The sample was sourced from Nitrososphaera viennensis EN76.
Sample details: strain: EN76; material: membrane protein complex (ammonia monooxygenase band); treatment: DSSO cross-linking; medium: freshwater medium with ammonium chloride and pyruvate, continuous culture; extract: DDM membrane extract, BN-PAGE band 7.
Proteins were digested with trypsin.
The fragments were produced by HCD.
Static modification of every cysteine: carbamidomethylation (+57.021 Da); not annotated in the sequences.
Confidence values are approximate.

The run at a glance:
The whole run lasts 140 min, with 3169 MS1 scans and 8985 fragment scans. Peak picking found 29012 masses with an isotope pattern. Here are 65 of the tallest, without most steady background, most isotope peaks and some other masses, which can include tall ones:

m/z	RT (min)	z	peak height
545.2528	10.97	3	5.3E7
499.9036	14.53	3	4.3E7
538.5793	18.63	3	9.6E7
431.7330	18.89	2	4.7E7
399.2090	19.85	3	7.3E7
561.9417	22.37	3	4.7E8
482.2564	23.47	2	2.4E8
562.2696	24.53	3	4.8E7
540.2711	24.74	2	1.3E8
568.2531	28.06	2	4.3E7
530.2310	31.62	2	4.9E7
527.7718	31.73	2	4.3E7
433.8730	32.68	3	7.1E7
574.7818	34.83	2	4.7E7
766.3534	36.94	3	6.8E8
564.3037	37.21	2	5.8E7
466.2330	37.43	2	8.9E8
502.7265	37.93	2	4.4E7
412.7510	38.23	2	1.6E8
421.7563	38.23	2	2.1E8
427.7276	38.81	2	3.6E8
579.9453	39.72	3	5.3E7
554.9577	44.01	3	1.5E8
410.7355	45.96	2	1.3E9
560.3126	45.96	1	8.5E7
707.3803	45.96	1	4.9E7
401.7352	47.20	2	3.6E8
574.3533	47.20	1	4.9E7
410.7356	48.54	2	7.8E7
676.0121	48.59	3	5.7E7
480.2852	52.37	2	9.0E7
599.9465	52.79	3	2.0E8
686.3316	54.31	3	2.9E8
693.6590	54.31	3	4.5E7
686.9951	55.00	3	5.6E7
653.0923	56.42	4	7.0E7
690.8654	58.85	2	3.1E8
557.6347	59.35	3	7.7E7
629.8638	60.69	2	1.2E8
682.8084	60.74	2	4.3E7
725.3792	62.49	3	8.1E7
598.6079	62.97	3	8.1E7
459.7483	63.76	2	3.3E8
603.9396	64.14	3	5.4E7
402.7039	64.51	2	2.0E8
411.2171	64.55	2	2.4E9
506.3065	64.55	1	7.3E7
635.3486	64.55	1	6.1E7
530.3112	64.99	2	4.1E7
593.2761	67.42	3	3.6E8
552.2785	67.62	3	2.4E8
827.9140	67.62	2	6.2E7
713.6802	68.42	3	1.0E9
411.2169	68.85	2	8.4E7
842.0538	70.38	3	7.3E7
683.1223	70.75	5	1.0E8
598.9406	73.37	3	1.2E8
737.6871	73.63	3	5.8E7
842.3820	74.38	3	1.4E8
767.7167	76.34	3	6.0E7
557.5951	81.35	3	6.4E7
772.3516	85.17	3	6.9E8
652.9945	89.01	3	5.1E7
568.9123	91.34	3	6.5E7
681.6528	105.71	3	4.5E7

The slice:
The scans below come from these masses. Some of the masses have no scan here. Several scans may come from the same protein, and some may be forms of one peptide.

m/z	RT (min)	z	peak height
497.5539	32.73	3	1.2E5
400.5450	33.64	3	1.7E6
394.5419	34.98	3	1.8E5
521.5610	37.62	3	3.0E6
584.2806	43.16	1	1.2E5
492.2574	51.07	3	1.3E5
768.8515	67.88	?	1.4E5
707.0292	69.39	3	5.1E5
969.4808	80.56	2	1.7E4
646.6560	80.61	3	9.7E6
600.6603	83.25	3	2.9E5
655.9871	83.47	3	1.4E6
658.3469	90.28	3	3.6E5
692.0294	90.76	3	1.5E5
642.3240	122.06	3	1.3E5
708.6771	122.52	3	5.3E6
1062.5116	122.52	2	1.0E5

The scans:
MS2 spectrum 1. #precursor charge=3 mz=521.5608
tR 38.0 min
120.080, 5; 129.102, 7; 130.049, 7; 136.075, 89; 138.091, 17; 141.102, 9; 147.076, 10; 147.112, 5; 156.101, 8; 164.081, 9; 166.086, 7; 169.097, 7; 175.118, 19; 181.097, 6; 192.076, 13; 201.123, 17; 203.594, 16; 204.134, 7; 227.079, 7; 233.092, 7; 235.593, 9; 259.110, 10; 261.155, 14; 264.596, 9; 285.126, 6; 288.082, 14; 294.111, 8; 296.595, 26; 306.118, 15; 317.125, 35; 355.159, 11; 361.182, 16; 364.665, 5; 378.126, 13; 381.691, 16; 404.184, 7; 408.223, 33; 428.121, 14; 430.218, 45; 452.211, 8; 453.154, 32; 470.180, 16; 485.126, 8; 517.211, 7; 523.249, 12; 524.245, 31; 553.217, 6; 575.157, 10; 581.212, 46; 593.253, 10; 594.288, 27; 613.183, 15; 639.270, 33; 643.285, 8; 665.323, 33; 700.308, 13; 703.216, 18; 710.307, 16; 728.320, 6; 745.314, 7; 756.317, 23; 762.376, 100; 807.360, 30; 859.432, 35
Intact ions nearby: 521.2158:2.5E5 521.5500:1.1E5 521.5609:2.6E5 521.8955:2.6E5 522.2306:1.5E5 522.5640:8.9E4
Candidates, best first:
1. YNDK(+72.02)YPADYADR [uncertain]
Marked peaks:
y1	175.118
y3	361.182
y3^2	181.097
y4	524.245
y5	639.270
y6	710.307
y7	807.360
y7^2	404.184
y10^2	643.285
y11^2	700.308
b4	593.253
b5	756.317
a5	728.320
Y immonium	136.075

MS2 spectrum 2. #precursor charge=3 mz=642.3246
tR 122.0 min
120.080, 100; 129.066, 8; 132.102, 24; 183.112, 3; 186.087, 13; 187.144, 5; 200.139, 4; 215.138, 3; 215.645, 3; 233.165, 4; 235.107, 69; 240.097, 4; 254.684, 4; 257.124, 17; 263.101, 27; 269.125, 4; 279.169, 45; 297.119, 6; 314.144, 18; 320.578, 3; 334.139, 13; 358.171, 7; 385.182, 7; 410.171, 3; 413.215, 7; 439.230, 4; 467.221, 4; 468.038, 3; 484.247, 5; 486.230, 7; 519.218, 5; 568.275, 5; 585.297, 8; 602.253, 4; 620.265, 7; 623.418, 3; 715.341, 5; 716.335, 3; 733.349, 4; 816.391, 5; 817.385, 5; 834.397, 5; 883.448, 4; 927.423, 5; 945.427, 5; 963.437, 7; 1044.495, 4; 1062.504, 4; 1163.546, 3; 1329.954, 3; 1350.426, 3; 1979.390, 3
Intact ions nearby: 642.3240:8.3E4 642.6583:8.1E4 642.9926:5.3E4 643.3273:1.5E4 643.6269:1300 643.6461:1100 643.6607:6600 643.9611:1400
Candidates, best first:
1. DFAGQTLTEVTAGQQVFL [secure]
Marked peaks:
y1	132.102
y2	279.169
b2	263.101
b3	334.139
b5	519.218
b6	620.265
b7	733.349
b8	834.397
b9	963.437
b10	1062.504
b11	1163.546
b6-H2O	602.253
b7-H2O	715.341
b8-H2O	816.391
b9-H2O	945.427
b10-H2O	1044.495
a2	235.107
internal AG	129.066
internal GQ	186.087
internal TL-CO	187.144
internal TL	215.138
internal QQ	257.124
internal GQQ	314.144
internal AGQT	358.171
internal AGQQ	385.182
internal GQQV	413.215
F immonium	120.080

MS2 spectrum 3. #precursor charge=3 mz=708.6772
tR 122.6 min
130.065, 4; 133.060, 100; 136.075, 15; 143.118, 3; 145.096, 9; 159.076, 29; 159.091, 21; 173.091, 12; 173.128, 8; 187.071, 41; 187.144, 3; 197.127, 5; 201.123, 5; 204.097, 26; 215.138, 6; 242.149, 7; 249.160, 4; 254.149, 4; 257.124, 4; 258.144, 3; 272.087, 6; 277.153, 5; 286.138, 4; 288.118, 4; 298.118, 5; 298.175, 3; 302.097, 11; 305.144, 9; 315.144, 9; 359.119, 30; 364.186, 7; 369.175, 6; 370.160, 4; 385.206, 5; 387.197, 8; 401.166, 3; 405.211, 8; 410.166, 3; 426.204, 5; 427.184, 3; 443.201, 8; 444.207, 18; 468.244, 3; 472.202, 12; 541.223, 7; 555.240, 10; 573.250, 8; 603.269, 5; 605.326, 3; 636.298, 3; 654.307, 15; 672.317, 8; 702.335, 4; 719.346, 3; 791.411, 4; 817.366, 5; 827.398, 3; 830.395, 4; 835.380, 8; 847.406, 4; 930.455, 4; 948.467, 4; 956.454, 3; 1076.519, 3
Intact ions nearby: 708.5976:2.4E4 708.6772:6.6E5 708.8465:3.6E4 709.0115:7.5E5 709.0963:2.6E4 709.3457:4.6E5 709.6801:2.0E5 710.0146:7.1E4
Candidates, best first:
1. DADGITVYLQWQQSTLTAN [secure]
Marked peaks:
y1	133.060
y2	204.097
y3	305.144
b2	187.071
b3	302.097
b4	359.119
b5	472.202
b6	573.250
b7	672.317
b8	835.380
b9	948.467
b10	1076.519
y3-NH3	288.118
b6-H2O	555.240
b7-H2O	654.307
b8-H2O	817.366
b9-H2O	930.455
a2	159.076
a5	444.207
internal TA-CO	145.096
internal TA	173.091
internal TV-CO	173.128
internal IT-CO	187.144
internal IT-H2O	197.127
internal TV	201.123
internal IT	215.138
internal LQ	242.149
internal YL-CO	249.160
internal QQ	257.124
internal YL	277.153
internal DGI	286.138
internal QW	315.144
internal TVY	364.186
internal YLQ	405.211
internal QWQ	443.201
Y immonium	136.075
W immonium	159.091

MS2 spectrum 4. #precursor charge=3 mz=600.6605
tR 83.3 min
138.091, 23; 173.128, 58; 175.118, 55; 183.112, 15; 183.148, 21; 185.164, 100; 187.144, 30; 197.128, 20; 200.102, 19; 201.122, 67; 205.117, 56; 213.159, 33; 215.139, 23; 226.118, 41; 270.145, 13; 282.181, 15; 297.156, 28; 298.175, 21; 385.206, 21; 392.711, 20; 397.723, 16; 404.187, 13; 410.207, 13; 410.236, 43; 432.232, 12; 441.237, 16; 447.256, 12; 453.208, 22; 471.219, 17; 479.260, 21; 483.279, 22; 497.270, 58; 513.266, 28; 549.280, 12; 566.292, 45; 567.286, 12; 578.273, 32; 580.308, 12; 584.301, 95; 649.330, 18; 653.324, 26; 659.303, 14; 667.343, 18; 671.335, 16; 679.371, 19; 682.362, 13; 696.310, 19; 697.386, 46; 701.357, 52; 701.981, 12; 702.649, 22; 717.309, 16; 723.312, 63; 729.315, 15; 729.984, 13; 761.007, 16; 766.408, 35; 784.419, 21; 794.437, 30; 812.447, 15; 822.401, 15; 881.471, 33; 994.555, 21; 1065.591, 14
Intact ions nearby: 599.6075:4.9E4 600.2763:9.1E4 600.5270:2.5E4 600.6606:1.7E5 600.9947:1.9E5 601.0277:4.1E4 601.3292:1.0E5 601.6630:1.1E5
Candidates, best first:
1. ISSPQALSPIAQSTITVS [secure]
Marked peaks:
y2	205.117
b2	201.122
b4	385.206
b5	513.266
b6	584.301
b7	697.386
b8	784.419
b9	881.471
b10	994.555
b11	1065.591
b2-H2O	183.112
b3-H2O	270.145
b6-H2O	566.292
b7-H2O	679.371
b8-H2O	766.408
a2	173.128
internal PIA	282.181
internal PQA	297.156
internal LSP	298.175
internal PQAL	410.236
internal PQALS	497.270

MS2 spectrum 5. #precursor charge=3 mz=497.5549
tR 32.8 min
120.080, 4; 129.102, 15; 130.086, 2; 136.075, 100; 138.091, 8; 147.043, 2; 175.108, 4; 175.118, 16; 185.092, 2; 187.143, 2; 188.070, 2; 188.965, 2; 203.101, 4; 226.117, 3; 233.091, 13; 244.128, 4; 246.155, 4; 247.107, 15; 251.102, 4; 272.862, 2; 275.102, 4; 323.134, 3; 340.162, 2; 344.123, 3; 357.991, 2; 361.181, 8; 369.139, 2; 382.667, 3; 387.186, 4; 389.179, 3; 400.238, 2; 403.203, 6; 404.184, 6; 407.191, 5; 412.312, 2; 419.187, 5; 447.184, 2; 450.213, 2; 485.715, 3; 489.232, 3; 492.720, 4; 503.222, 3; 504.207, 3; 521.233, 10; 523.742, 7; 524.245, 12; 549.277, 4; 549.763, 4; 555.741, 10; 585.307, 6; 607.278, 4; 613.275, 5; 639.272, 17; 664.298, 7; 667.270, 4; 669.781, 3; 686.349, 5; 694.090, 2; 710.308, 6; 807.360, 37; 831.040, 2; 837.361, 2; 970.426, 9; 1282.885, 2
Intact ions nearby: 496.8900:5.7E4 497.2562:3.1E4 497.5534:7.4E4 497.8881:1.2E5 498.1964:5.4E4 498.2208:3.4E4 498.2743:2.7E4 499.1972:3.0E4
Candidates, best first:
1. YNDKYPADYADR [secure]
Marked peaks:
y1	175.118
y3	361.181
y4	524.245
y5	639.272
y6	710.308
y7	807.360
y7^2	404.184
y8	970.426
y8^2	485.715
y9^2	549.763
y10^2	607.278
y11^2	664.298
b4	521.233
b4-H2O	503.222
b4-NH3	504.207
b5-NH3	667.270
b6-NH3^2	382.667
internal DK	244.128
internal DKY	407.191
internal YPAD	447.184
Y immonium	136.075

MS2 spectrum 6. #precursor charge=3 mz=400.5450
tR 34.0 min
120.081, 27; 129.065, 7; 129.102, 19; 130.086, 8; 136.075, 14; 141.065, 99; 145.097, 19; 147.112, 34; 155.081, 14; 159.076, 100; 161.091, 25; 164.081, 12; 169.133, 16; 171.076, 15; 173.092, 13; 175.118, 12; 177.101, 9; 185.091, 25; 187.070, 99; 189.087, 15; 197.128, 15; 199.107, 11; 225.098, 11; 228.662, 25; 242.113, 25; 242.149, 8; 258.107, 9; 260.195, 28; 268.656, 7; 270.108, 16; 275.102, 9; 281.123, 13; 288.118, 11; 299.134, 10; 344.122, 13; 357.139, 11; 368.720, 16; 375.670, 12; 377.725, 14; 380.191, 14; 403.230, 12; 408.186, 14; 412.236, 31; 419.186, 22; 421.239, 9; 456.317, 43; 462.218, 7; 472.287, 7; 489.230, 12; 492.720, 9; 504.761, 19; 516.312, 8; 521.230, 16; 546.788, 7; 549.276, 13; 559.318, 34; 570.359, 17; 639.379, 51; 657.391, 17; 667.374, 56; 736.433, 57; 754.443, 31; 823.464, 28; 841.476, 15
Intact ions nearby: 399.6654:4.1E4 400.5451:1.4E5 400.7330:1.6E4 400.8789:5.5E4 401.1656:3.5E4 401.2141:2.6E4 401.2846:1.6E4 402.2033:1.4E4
Candidates, best first:
1. ADATSPSNPVLK [secure]
Marked peaks:
y1	147.112
y2	260.195
y4	456.317
y4^2	228.662
y5	570.359
y6	657.391
y7	754.443
y7^2	377.725
y8	841.476
y8^2	421.239
b2	187.070
b3	258.107
y1-H2O	129.102
y1-NH3	130.086
y6-H2O	639.379
y7-H2O	736.433
y7-H2O^2	368.720
y8-H2O	823.464
y8-H2O^2	412.236
a2	159.076
internal AT-CO	145.097
internal AT-H2O	155.081
internal TS-CO	161.091
internal PV-CO	169.133
internal TS-H2O	171.076
internal AT	173.092
internal SP	185.091
internal TS	189.087
internal PV	197.128
internal DAT-H2O	270.108
internal PSN-H2O	281.123
internal DAT	288.118
internal PSN	299.134

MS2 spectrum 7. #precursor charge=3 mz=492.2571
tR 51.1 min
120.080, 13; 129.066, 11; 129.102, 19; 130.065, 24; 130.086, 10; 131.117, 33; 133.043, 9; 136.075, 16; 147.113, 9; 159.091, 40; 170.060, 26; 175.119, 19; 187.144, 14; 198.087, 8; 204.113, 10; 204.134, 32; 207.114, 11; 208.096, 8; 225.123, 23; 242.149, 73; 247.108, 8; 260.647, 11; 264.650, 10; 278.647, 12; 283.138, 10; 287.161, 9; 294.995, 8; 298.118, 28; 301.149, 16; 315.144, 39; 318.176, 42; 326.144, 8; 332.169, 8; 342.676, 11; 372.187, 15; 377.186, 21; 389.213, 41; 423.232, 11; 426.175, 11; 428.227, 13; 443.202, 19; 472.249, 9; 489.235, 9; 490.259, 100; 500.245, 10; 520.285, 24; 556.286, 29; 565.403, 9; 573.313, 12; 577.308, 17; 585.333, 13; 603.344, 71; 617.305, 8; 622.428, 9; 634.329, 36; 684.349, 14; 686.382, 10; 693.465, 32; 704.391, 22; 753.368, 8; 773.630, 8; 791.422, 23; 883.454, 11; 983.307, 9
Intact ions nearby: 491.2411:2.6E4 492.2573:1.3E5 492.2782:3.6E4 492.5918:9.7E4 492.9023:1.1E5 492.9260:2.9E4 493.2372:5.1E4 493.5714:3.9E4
Candidates, best first:
1. LQWQQSTLTANGK [secure]
Marked peaks:
y1	147.113
y2	204.134
y3	318.176
y4	389.213
y5	490.259
y6	603.344
y7	704.391
y8	791.422
b2	242.149
b3	428.227
b4	556.286
b5	684.349
y1-H2O	129.102
y1-NH3	130.086
y3-NH3	301.149
y4-NH3	372.187
y5-H2O	472.249
y6-H2O	585.333
y7-H2O	686.382
b2-NH3	225.123
b6-H2O	753.368
internal QW	315.144
internal QWQ	443.202
W immonium	159.091

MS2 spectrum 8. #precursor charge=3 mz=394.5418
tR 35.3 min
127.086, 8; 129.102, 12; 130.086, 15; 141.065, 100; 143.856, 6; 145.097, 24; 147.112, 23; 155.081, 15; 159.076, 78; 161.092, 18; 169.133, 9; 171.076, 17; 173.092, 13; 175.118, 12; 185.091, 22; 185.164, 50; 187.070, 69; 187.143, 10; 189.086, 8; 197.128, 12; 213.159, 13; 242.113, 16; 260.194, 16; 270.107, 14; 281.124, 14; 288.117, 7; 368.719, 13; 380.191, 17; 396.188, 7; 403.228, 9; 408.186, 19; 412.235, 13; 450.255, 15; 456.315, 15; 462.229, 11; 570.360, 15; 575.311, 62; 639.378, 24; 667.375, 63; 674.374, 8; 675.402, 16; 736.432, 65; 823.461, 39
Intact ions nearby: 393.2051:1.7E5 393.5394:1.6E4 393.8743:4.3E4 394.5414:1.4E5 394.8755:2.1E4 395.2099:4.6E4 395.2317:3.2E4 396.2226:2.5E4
Compared with scan 6, the neutral mass is about 18.01 Da lighter. Shared peaks include that scan's b2, y1, y2, y4 and y5. Moved by the same mass, divided by the ion's charge: that scan's y6 to 639.378, y7 to 736.432, y7^2 to 368.719, y8 to 823.461, y8^2 to 412.235.
Candidates, best first:
1. ADATSPS(-18.01)NPVLK [probable]
Marked peaks:
y1	147.112
y2	260.194
y4	456.315
y5	570.360
y6	639.378
y7	736.432
y7^2	368.719
y8	823.461
y8^2	412.235
b2	187.070
y1-H2O	129.102
y1-NH3	130.086
y8-H2O^2	403.228
a2	159.076
internal DAT-H2O	270.107
internal PS(-18.01)N	281.124
internal DAT	288.117
internal S(-18.01)NPV	380.191

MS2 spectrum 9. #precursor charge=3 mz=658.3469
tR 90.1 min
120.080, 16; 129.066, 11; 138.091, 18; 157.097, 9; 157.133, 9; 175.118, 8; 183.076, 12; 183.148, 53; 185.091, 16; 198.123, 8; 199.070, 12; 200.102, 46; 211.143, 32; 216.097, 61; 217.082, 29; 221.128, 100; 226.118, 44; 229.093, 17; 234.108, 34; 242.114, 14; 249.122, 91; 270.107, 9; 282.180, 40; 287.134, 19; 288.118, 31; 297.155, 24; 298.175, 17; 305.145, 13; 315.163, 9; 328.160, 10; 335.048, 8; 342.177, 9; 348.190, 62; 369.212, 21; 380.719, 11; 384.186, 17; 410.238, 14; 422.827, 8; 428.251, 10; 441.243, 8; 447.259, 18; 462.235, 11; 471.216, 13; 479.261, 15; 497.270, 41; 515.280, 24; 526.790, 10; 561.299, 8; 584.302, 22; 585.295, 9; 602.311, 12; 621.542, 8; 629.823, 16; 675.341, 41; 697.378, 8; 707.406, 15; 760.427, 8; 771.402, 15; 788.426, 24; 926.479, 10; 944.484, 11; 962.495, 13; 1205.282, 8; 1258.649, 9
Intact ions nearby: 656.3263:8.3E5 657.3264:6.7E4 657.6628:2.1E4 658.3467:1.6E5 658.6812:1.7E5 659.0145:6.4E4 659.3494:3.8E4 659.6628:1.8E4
Candidates, best first:
1. TFVVNNISSPQALSPIAQS [secure]
Marked peaks:
y2	234.108
y3	305.145
y5	515.280
y6	602.311
b2	249.122
b3	348.190
b4	447.259
b5	561.299
b6	675.341
b7	788.426
b9	962.495
y2-H2O	216.097
y2-NH3	217.082
y3-H2O	287.134
y3-NH3	288.118
y5-H2O	497.270
y6-H2O	584.302
y7-H2O	697.378
b7-NH3	771.402
b9-H2O	944.484
a2	221.128
a7	760.427
internal SP-CO	157.097
internal PI-CO	183.148
internal SP	185.091
internal PQ-CO	198.123
internal QA	200.102
internal PI	211.143
internal PQ	226.118
internal NN	229.093
internal PIA	282.180
internal PQA	297.155
internal LSP	298.175
internal NIS	315.163
internal VNN	328.160
internal NNI	342.177
internal ALSP	369.212
internal SPQA	384.186
internal PQAL	410.238
internal VNNI	441.243
F immonium	120.080

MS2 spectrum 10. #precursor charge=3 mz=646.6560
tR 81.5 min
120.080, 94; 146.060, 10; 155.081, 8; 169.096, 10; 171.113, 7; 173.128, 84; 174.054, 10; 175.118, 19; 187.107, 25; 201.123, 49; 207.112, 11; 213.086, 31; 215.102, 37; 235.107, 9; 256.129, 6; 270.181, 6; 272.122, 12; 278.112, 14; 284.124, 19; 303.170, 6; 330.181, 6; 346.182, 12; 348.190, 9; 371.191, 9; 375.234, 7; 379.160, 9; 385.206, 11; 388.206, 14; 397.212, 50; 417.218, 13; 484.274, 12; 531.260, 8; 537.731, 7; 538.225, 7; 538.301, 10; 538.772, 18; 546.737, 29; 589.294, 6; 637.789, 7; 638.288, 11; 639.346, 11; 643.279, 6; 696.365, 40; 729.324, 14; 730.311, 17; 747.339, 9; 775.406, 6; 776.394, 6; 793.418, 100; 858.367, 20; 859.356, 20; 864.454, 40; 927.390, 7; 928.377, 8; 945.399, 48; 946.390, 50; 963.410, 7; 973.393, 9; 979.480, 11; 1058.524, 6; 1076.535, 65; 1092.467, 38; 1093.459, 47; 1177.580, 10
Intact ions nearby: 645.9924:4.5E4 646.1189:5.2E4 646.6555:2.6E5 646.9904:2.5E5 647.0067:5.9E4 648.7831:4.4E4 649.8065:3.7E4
Candidates, best first:
1. VDVGLSW(+3.99)TPDAPGTYTVR [probable]
Marked peaks:
y1	175.118
y3	375.234
y4	538.301
y5	639.346
y6	696.365
y7	793.418
y7^2	397.212
y8	864.454
y9	979.480
y10	1076.535
y10^2	538.772
y11	1177.580
y11^2	589.294
b2	215.102
b4	371.191
b5	484.274
y7-H2O	775.406
y7-NH3	776.394
y7-H2O^2	388.206
y10-H2O	1058.524
a2	187.107
internal PGT	256.129
internal VGL	270.181
internal DVG	272.122
internal PDA	284.124
internal SW(+3.99)T	379.160
internal DVGL	385.206

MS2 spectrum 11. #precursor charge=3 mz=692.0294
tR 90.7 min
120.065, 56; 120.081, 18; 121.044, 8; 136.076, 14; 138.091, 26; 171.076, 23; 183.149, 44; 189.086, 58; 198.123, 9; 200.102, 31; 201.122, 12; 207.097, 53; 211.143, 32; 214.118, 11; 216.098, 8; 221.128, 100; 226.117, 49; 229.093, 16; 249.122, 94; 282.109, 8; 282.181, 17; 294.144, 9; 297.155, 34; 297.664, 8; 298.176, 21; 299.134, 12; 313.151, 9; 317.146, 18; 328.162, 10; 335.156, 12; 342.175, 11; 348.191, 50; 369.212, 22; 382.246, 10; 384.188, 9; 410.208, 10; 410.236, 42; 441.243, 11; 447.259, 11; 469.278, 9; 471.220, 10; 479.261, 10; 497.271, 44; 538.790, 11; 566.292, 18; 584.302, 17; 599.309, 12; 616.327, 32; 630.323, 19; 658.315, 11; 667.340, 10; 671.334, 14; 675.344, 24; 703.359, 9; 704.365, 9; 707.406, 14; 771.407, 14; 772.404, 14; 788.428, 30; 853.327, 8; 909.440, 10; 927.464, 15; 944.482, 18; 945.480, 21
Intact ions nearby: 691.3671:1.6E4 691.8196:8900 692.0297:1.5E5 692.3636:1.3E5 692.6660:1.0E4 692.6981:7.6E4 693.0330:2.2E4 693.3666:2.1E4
Relative to scan 9, this peptide measures about 101.05 Da heavier. Shared peaks include that scan's b2, b3, b4, b6 and b7. Moved by the same mass: scan 9's y2 to 335.156 (y3 here), y5 to 616.327 (y6 here), y6 to 703.359 (y7 here).
Candidates, best first:
1. TFVVNNISSPQALSPIAQST [secure]
Marked peaks:
y1	120.065
y2	207.097
y3	335.156
y6	616.327
y7	703.359
b2	249.122
b3	348.191
b4	447.259
b6	675.344
b7	788.428
y2-H2O	189.086
y3-H2O	317.146
b6-NH3	658.315
b7-NH3	771.407
b9-H2O	944.482
a2	221.128
internal PI-CO	183.149
internal PQ-CO	198.123
internal QA	200.102
internal IS	201.122
internal PI	211.143
internal VN	214.118
internal QS	216.098
internal PQ	226.117
internal NN	229.093
internal PIA	282.181
internal PQA	297.155
internal LSP	298.176
internal SPQ	313.151
internal VNN	328.162
internal NNI	342.175
internal ALSP	369.212
internal SPQA	384.188
internal PQAL	410.236
internal VNNI	441.243
internal PQALS	497.271
F immonium	120.081
b9-H2O 13C	945.480

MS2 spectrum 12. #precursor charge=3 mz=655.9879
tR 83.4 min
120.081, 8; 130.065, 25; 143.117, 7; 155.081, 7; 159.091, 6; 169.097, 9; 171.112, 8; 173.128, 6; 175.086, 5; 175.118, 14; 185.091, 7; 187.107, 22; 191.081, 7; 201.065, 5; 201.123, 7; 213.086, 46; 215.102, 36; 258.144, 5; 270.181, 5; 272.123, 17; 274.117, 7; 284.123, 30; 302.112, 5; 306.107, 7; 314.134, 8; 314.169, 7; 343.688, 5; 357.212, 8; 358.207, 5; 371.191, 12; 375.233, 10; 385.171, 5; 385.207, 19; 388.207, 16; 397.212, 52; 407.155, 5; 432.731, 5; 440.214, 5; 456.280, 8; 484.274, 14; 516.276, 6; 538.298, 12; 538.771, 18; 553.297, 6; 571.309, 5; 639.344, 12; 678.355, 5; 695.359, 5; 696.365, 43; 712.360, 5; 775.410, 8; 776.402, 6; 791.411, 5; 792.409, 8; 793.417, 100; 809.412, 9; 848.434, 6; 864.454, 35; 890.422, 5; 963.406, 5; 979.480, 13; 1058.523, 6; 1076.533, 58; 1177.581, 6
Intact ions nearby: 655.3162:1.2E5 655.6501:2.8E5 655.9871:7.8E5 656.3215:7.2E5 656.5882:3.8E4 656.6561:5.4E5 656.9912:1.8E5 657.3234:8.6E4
Against scan 10, this peptide measures about 28.00 Da heavier. The peaks in common include scan 10's y6, y7, y7^2, y8, y9, y10, y10^2 and y11.
Candidates, best first:
1. VDVGLSW(+31.99)TPDAPGTYTVR [probable]
Marked peaks:
y1	175.118
y3	375.233
y4	538.298
y5	639.344
y6	696.365
y7	793.417
y7^2	397.212
y8	864.454
y8^2	432.731
y9	979.480
y10	1076.533
y10^2	538.771
y11	1177.581
b2	215.102
b3	314.169
b4	371.191
b5	484.274
b6	571.309
b8	890.422
y3-NH3	358.207
y6-H2O	678.355
y7-H2O	775.410
y7-H2O^2	388.207
y10-H2O	1058.523
b6-H2O	553.297
a2	187.107
a5	456.280
internal GL-CO	143.117
internal PG	155.081
internal AP	169.097
internal GL	171.112
internal LS-CO	173.128
internal PD-CO	185.091
internal LS	201.123
internal PD	213.086
internal GLS	258.144
internal VGL	270.181
internal DVG	272.123
internal PDA	284.123
internal SW(+31.99)	306.107
internal TPD	314.134
internal VGLS	357.212
internal TPDA	385.171
internal DVGL	385.207
internal SW(+31.99)T	407.155
W immonium	159.091

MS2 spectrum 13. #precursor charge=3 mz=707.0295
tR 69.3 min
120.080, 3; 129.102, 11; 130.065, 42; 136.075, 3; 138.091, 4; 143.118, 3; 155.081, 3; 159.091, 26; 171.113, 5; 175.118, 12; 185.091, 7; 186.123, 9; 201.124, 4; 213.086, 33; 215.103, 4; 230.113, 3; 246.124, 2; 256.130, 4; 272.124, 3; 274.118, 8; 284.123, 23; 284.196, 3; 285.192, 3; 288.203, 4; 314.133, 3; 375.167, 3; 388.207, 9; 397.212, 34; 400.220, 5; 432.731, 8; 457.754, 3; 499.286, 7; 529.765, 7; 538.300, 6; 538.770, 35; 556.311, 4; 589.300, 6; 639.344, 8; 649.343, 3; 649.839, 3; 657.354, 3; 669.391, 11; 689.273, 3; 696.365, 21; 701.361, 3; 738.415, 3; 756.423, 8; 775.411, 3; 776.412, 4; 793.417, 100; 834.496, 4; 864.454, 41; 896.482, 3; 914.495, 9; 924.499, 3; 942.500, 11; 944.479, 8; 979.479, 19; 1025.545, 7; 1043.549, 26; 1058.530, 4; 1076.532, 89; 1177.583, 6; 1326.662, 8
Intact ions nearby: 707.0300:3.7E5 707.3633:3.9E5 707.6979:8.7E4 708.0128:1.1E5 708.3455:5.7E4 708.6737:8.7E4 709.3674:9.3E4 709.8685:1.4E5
Compared with scan 12, this peptide measures about 153.12 Da heavier. Shared peaks include scan 12's y7, y7^2, y8, y8^2, y9, y10, y10^2 and y11. Shifted by that mass: that scan's b8 to 1043.549 (b10 here).
Candidates, best first:
1. GKVDVGLSWTPDAPGTYTVR [secure]
Marked peaks:
y1	175.118
y4	538.300
y5	639.344
y6	696.365
y7	793.417
y7^2	397.212
y8	864.454
y8^2	432.731
y9	979.479
y10	1076.532
y10^2	538.770
y11	1177.583
y11^2	589.300
b2	186.123
b3	285.192
b4	400.220
b5	499.286
b6	556.311
b7	669.391
b8	756.423
b9	942.500
b10	1043.549
b13	1326.662
y7-H2O	775.411
y7-H2O^2	388.207
y10-H2O	1058.530
y10-H2O^2	529.765
b8-H2O	738.415
b9-H2O	924.499
b10-H2O	1025.545
prec-NH3^3	701.361
internal GL-CO	143.118
internal PG	155.081
internal GL	171.113
internal PD-CO	185.091
internal LS	201.124
internal PD	213.086
internal VD	215.103
internal SW-CO	246.124
internal PGT	256.130
internal DVG	272.124
internal SW	274.118
internal PDA	284.123
internal TPD	314.133
internal SWT	375.167
Y immonium	136.075
W immonium	159.091

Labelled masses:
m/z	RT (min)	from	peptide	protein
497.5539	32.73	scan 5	YNDKYPADYADR	Uncharacterized protein (A0A060HS03)
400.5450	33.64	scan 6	ADATSPSNPVLK	Uncharacterized protein (A0A060HS03)
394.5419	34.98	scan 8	ADATSPS(-18.01)NPVLK	Uncharacterized protein (A0A060HS03)
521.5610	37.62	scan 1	YNDK(+72.02)YPADYADR (uncertain)	Uncharacterized protein (A0A060HS03), if the peptide is right
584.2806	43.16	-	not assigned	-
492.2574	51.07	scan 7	LQWQQSTLTANGK	Uncharacterized protein (A0A060HS03)
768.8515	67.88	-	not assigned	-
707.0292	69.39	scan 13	GKVDVGLSWTPDAPGTYTVR	Uncharacterized protein (A0A060HS03)
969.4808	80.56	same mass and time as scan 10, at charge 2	VDVGLSW(+3.99)TPDAPGTYTVR	Uncharacterized protein (A0A060HS03)
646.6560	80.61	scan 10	VDVGLSW(+3.99)TPDAPGTYTVR	Uncharacterized protein (A0A060HS03)
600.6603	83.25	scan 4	ISSPQALSPIAQSTITVS	Uncharacterized protein (A0A060HS03)
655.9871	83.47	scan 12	VDVGLSW(+31.99)TPDAPGTYTVR	Uncharacterized protein (A0A060HS03)
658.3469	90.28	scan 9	TFVVNNISSPQALSPIAQS	Uncharacterized protein (A0A060HS03)
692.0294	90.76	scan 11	TFVVNNISSPQALSPIAQST	Uncharacterized protein (A0A060HS03)
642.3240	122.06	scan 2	DFAGQTLTEVTAGQQVFL	Uncharacterized protein (A0A060HS03)
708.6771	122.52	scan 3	DADGITVYLQWQQSTLTAN	Uncharacterized protein (A0A060HS03)
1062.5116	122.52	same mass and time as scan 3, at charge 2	DADGITVYLQWQQSTLTAN	Uncharacterized protein (A0A060HS03)

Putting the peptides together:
- Scans 2, 3, 4, 5, 6, 7, 8, 9, 10, 11, 12 and 13: 10 peptides of Uncharacterized protein (NVIE_016740, A0A060HS03). These scans cover residues 1054-1065, 1089-1118 and 1140-1202 of its 1202 residues. Scan 1 may belong here too.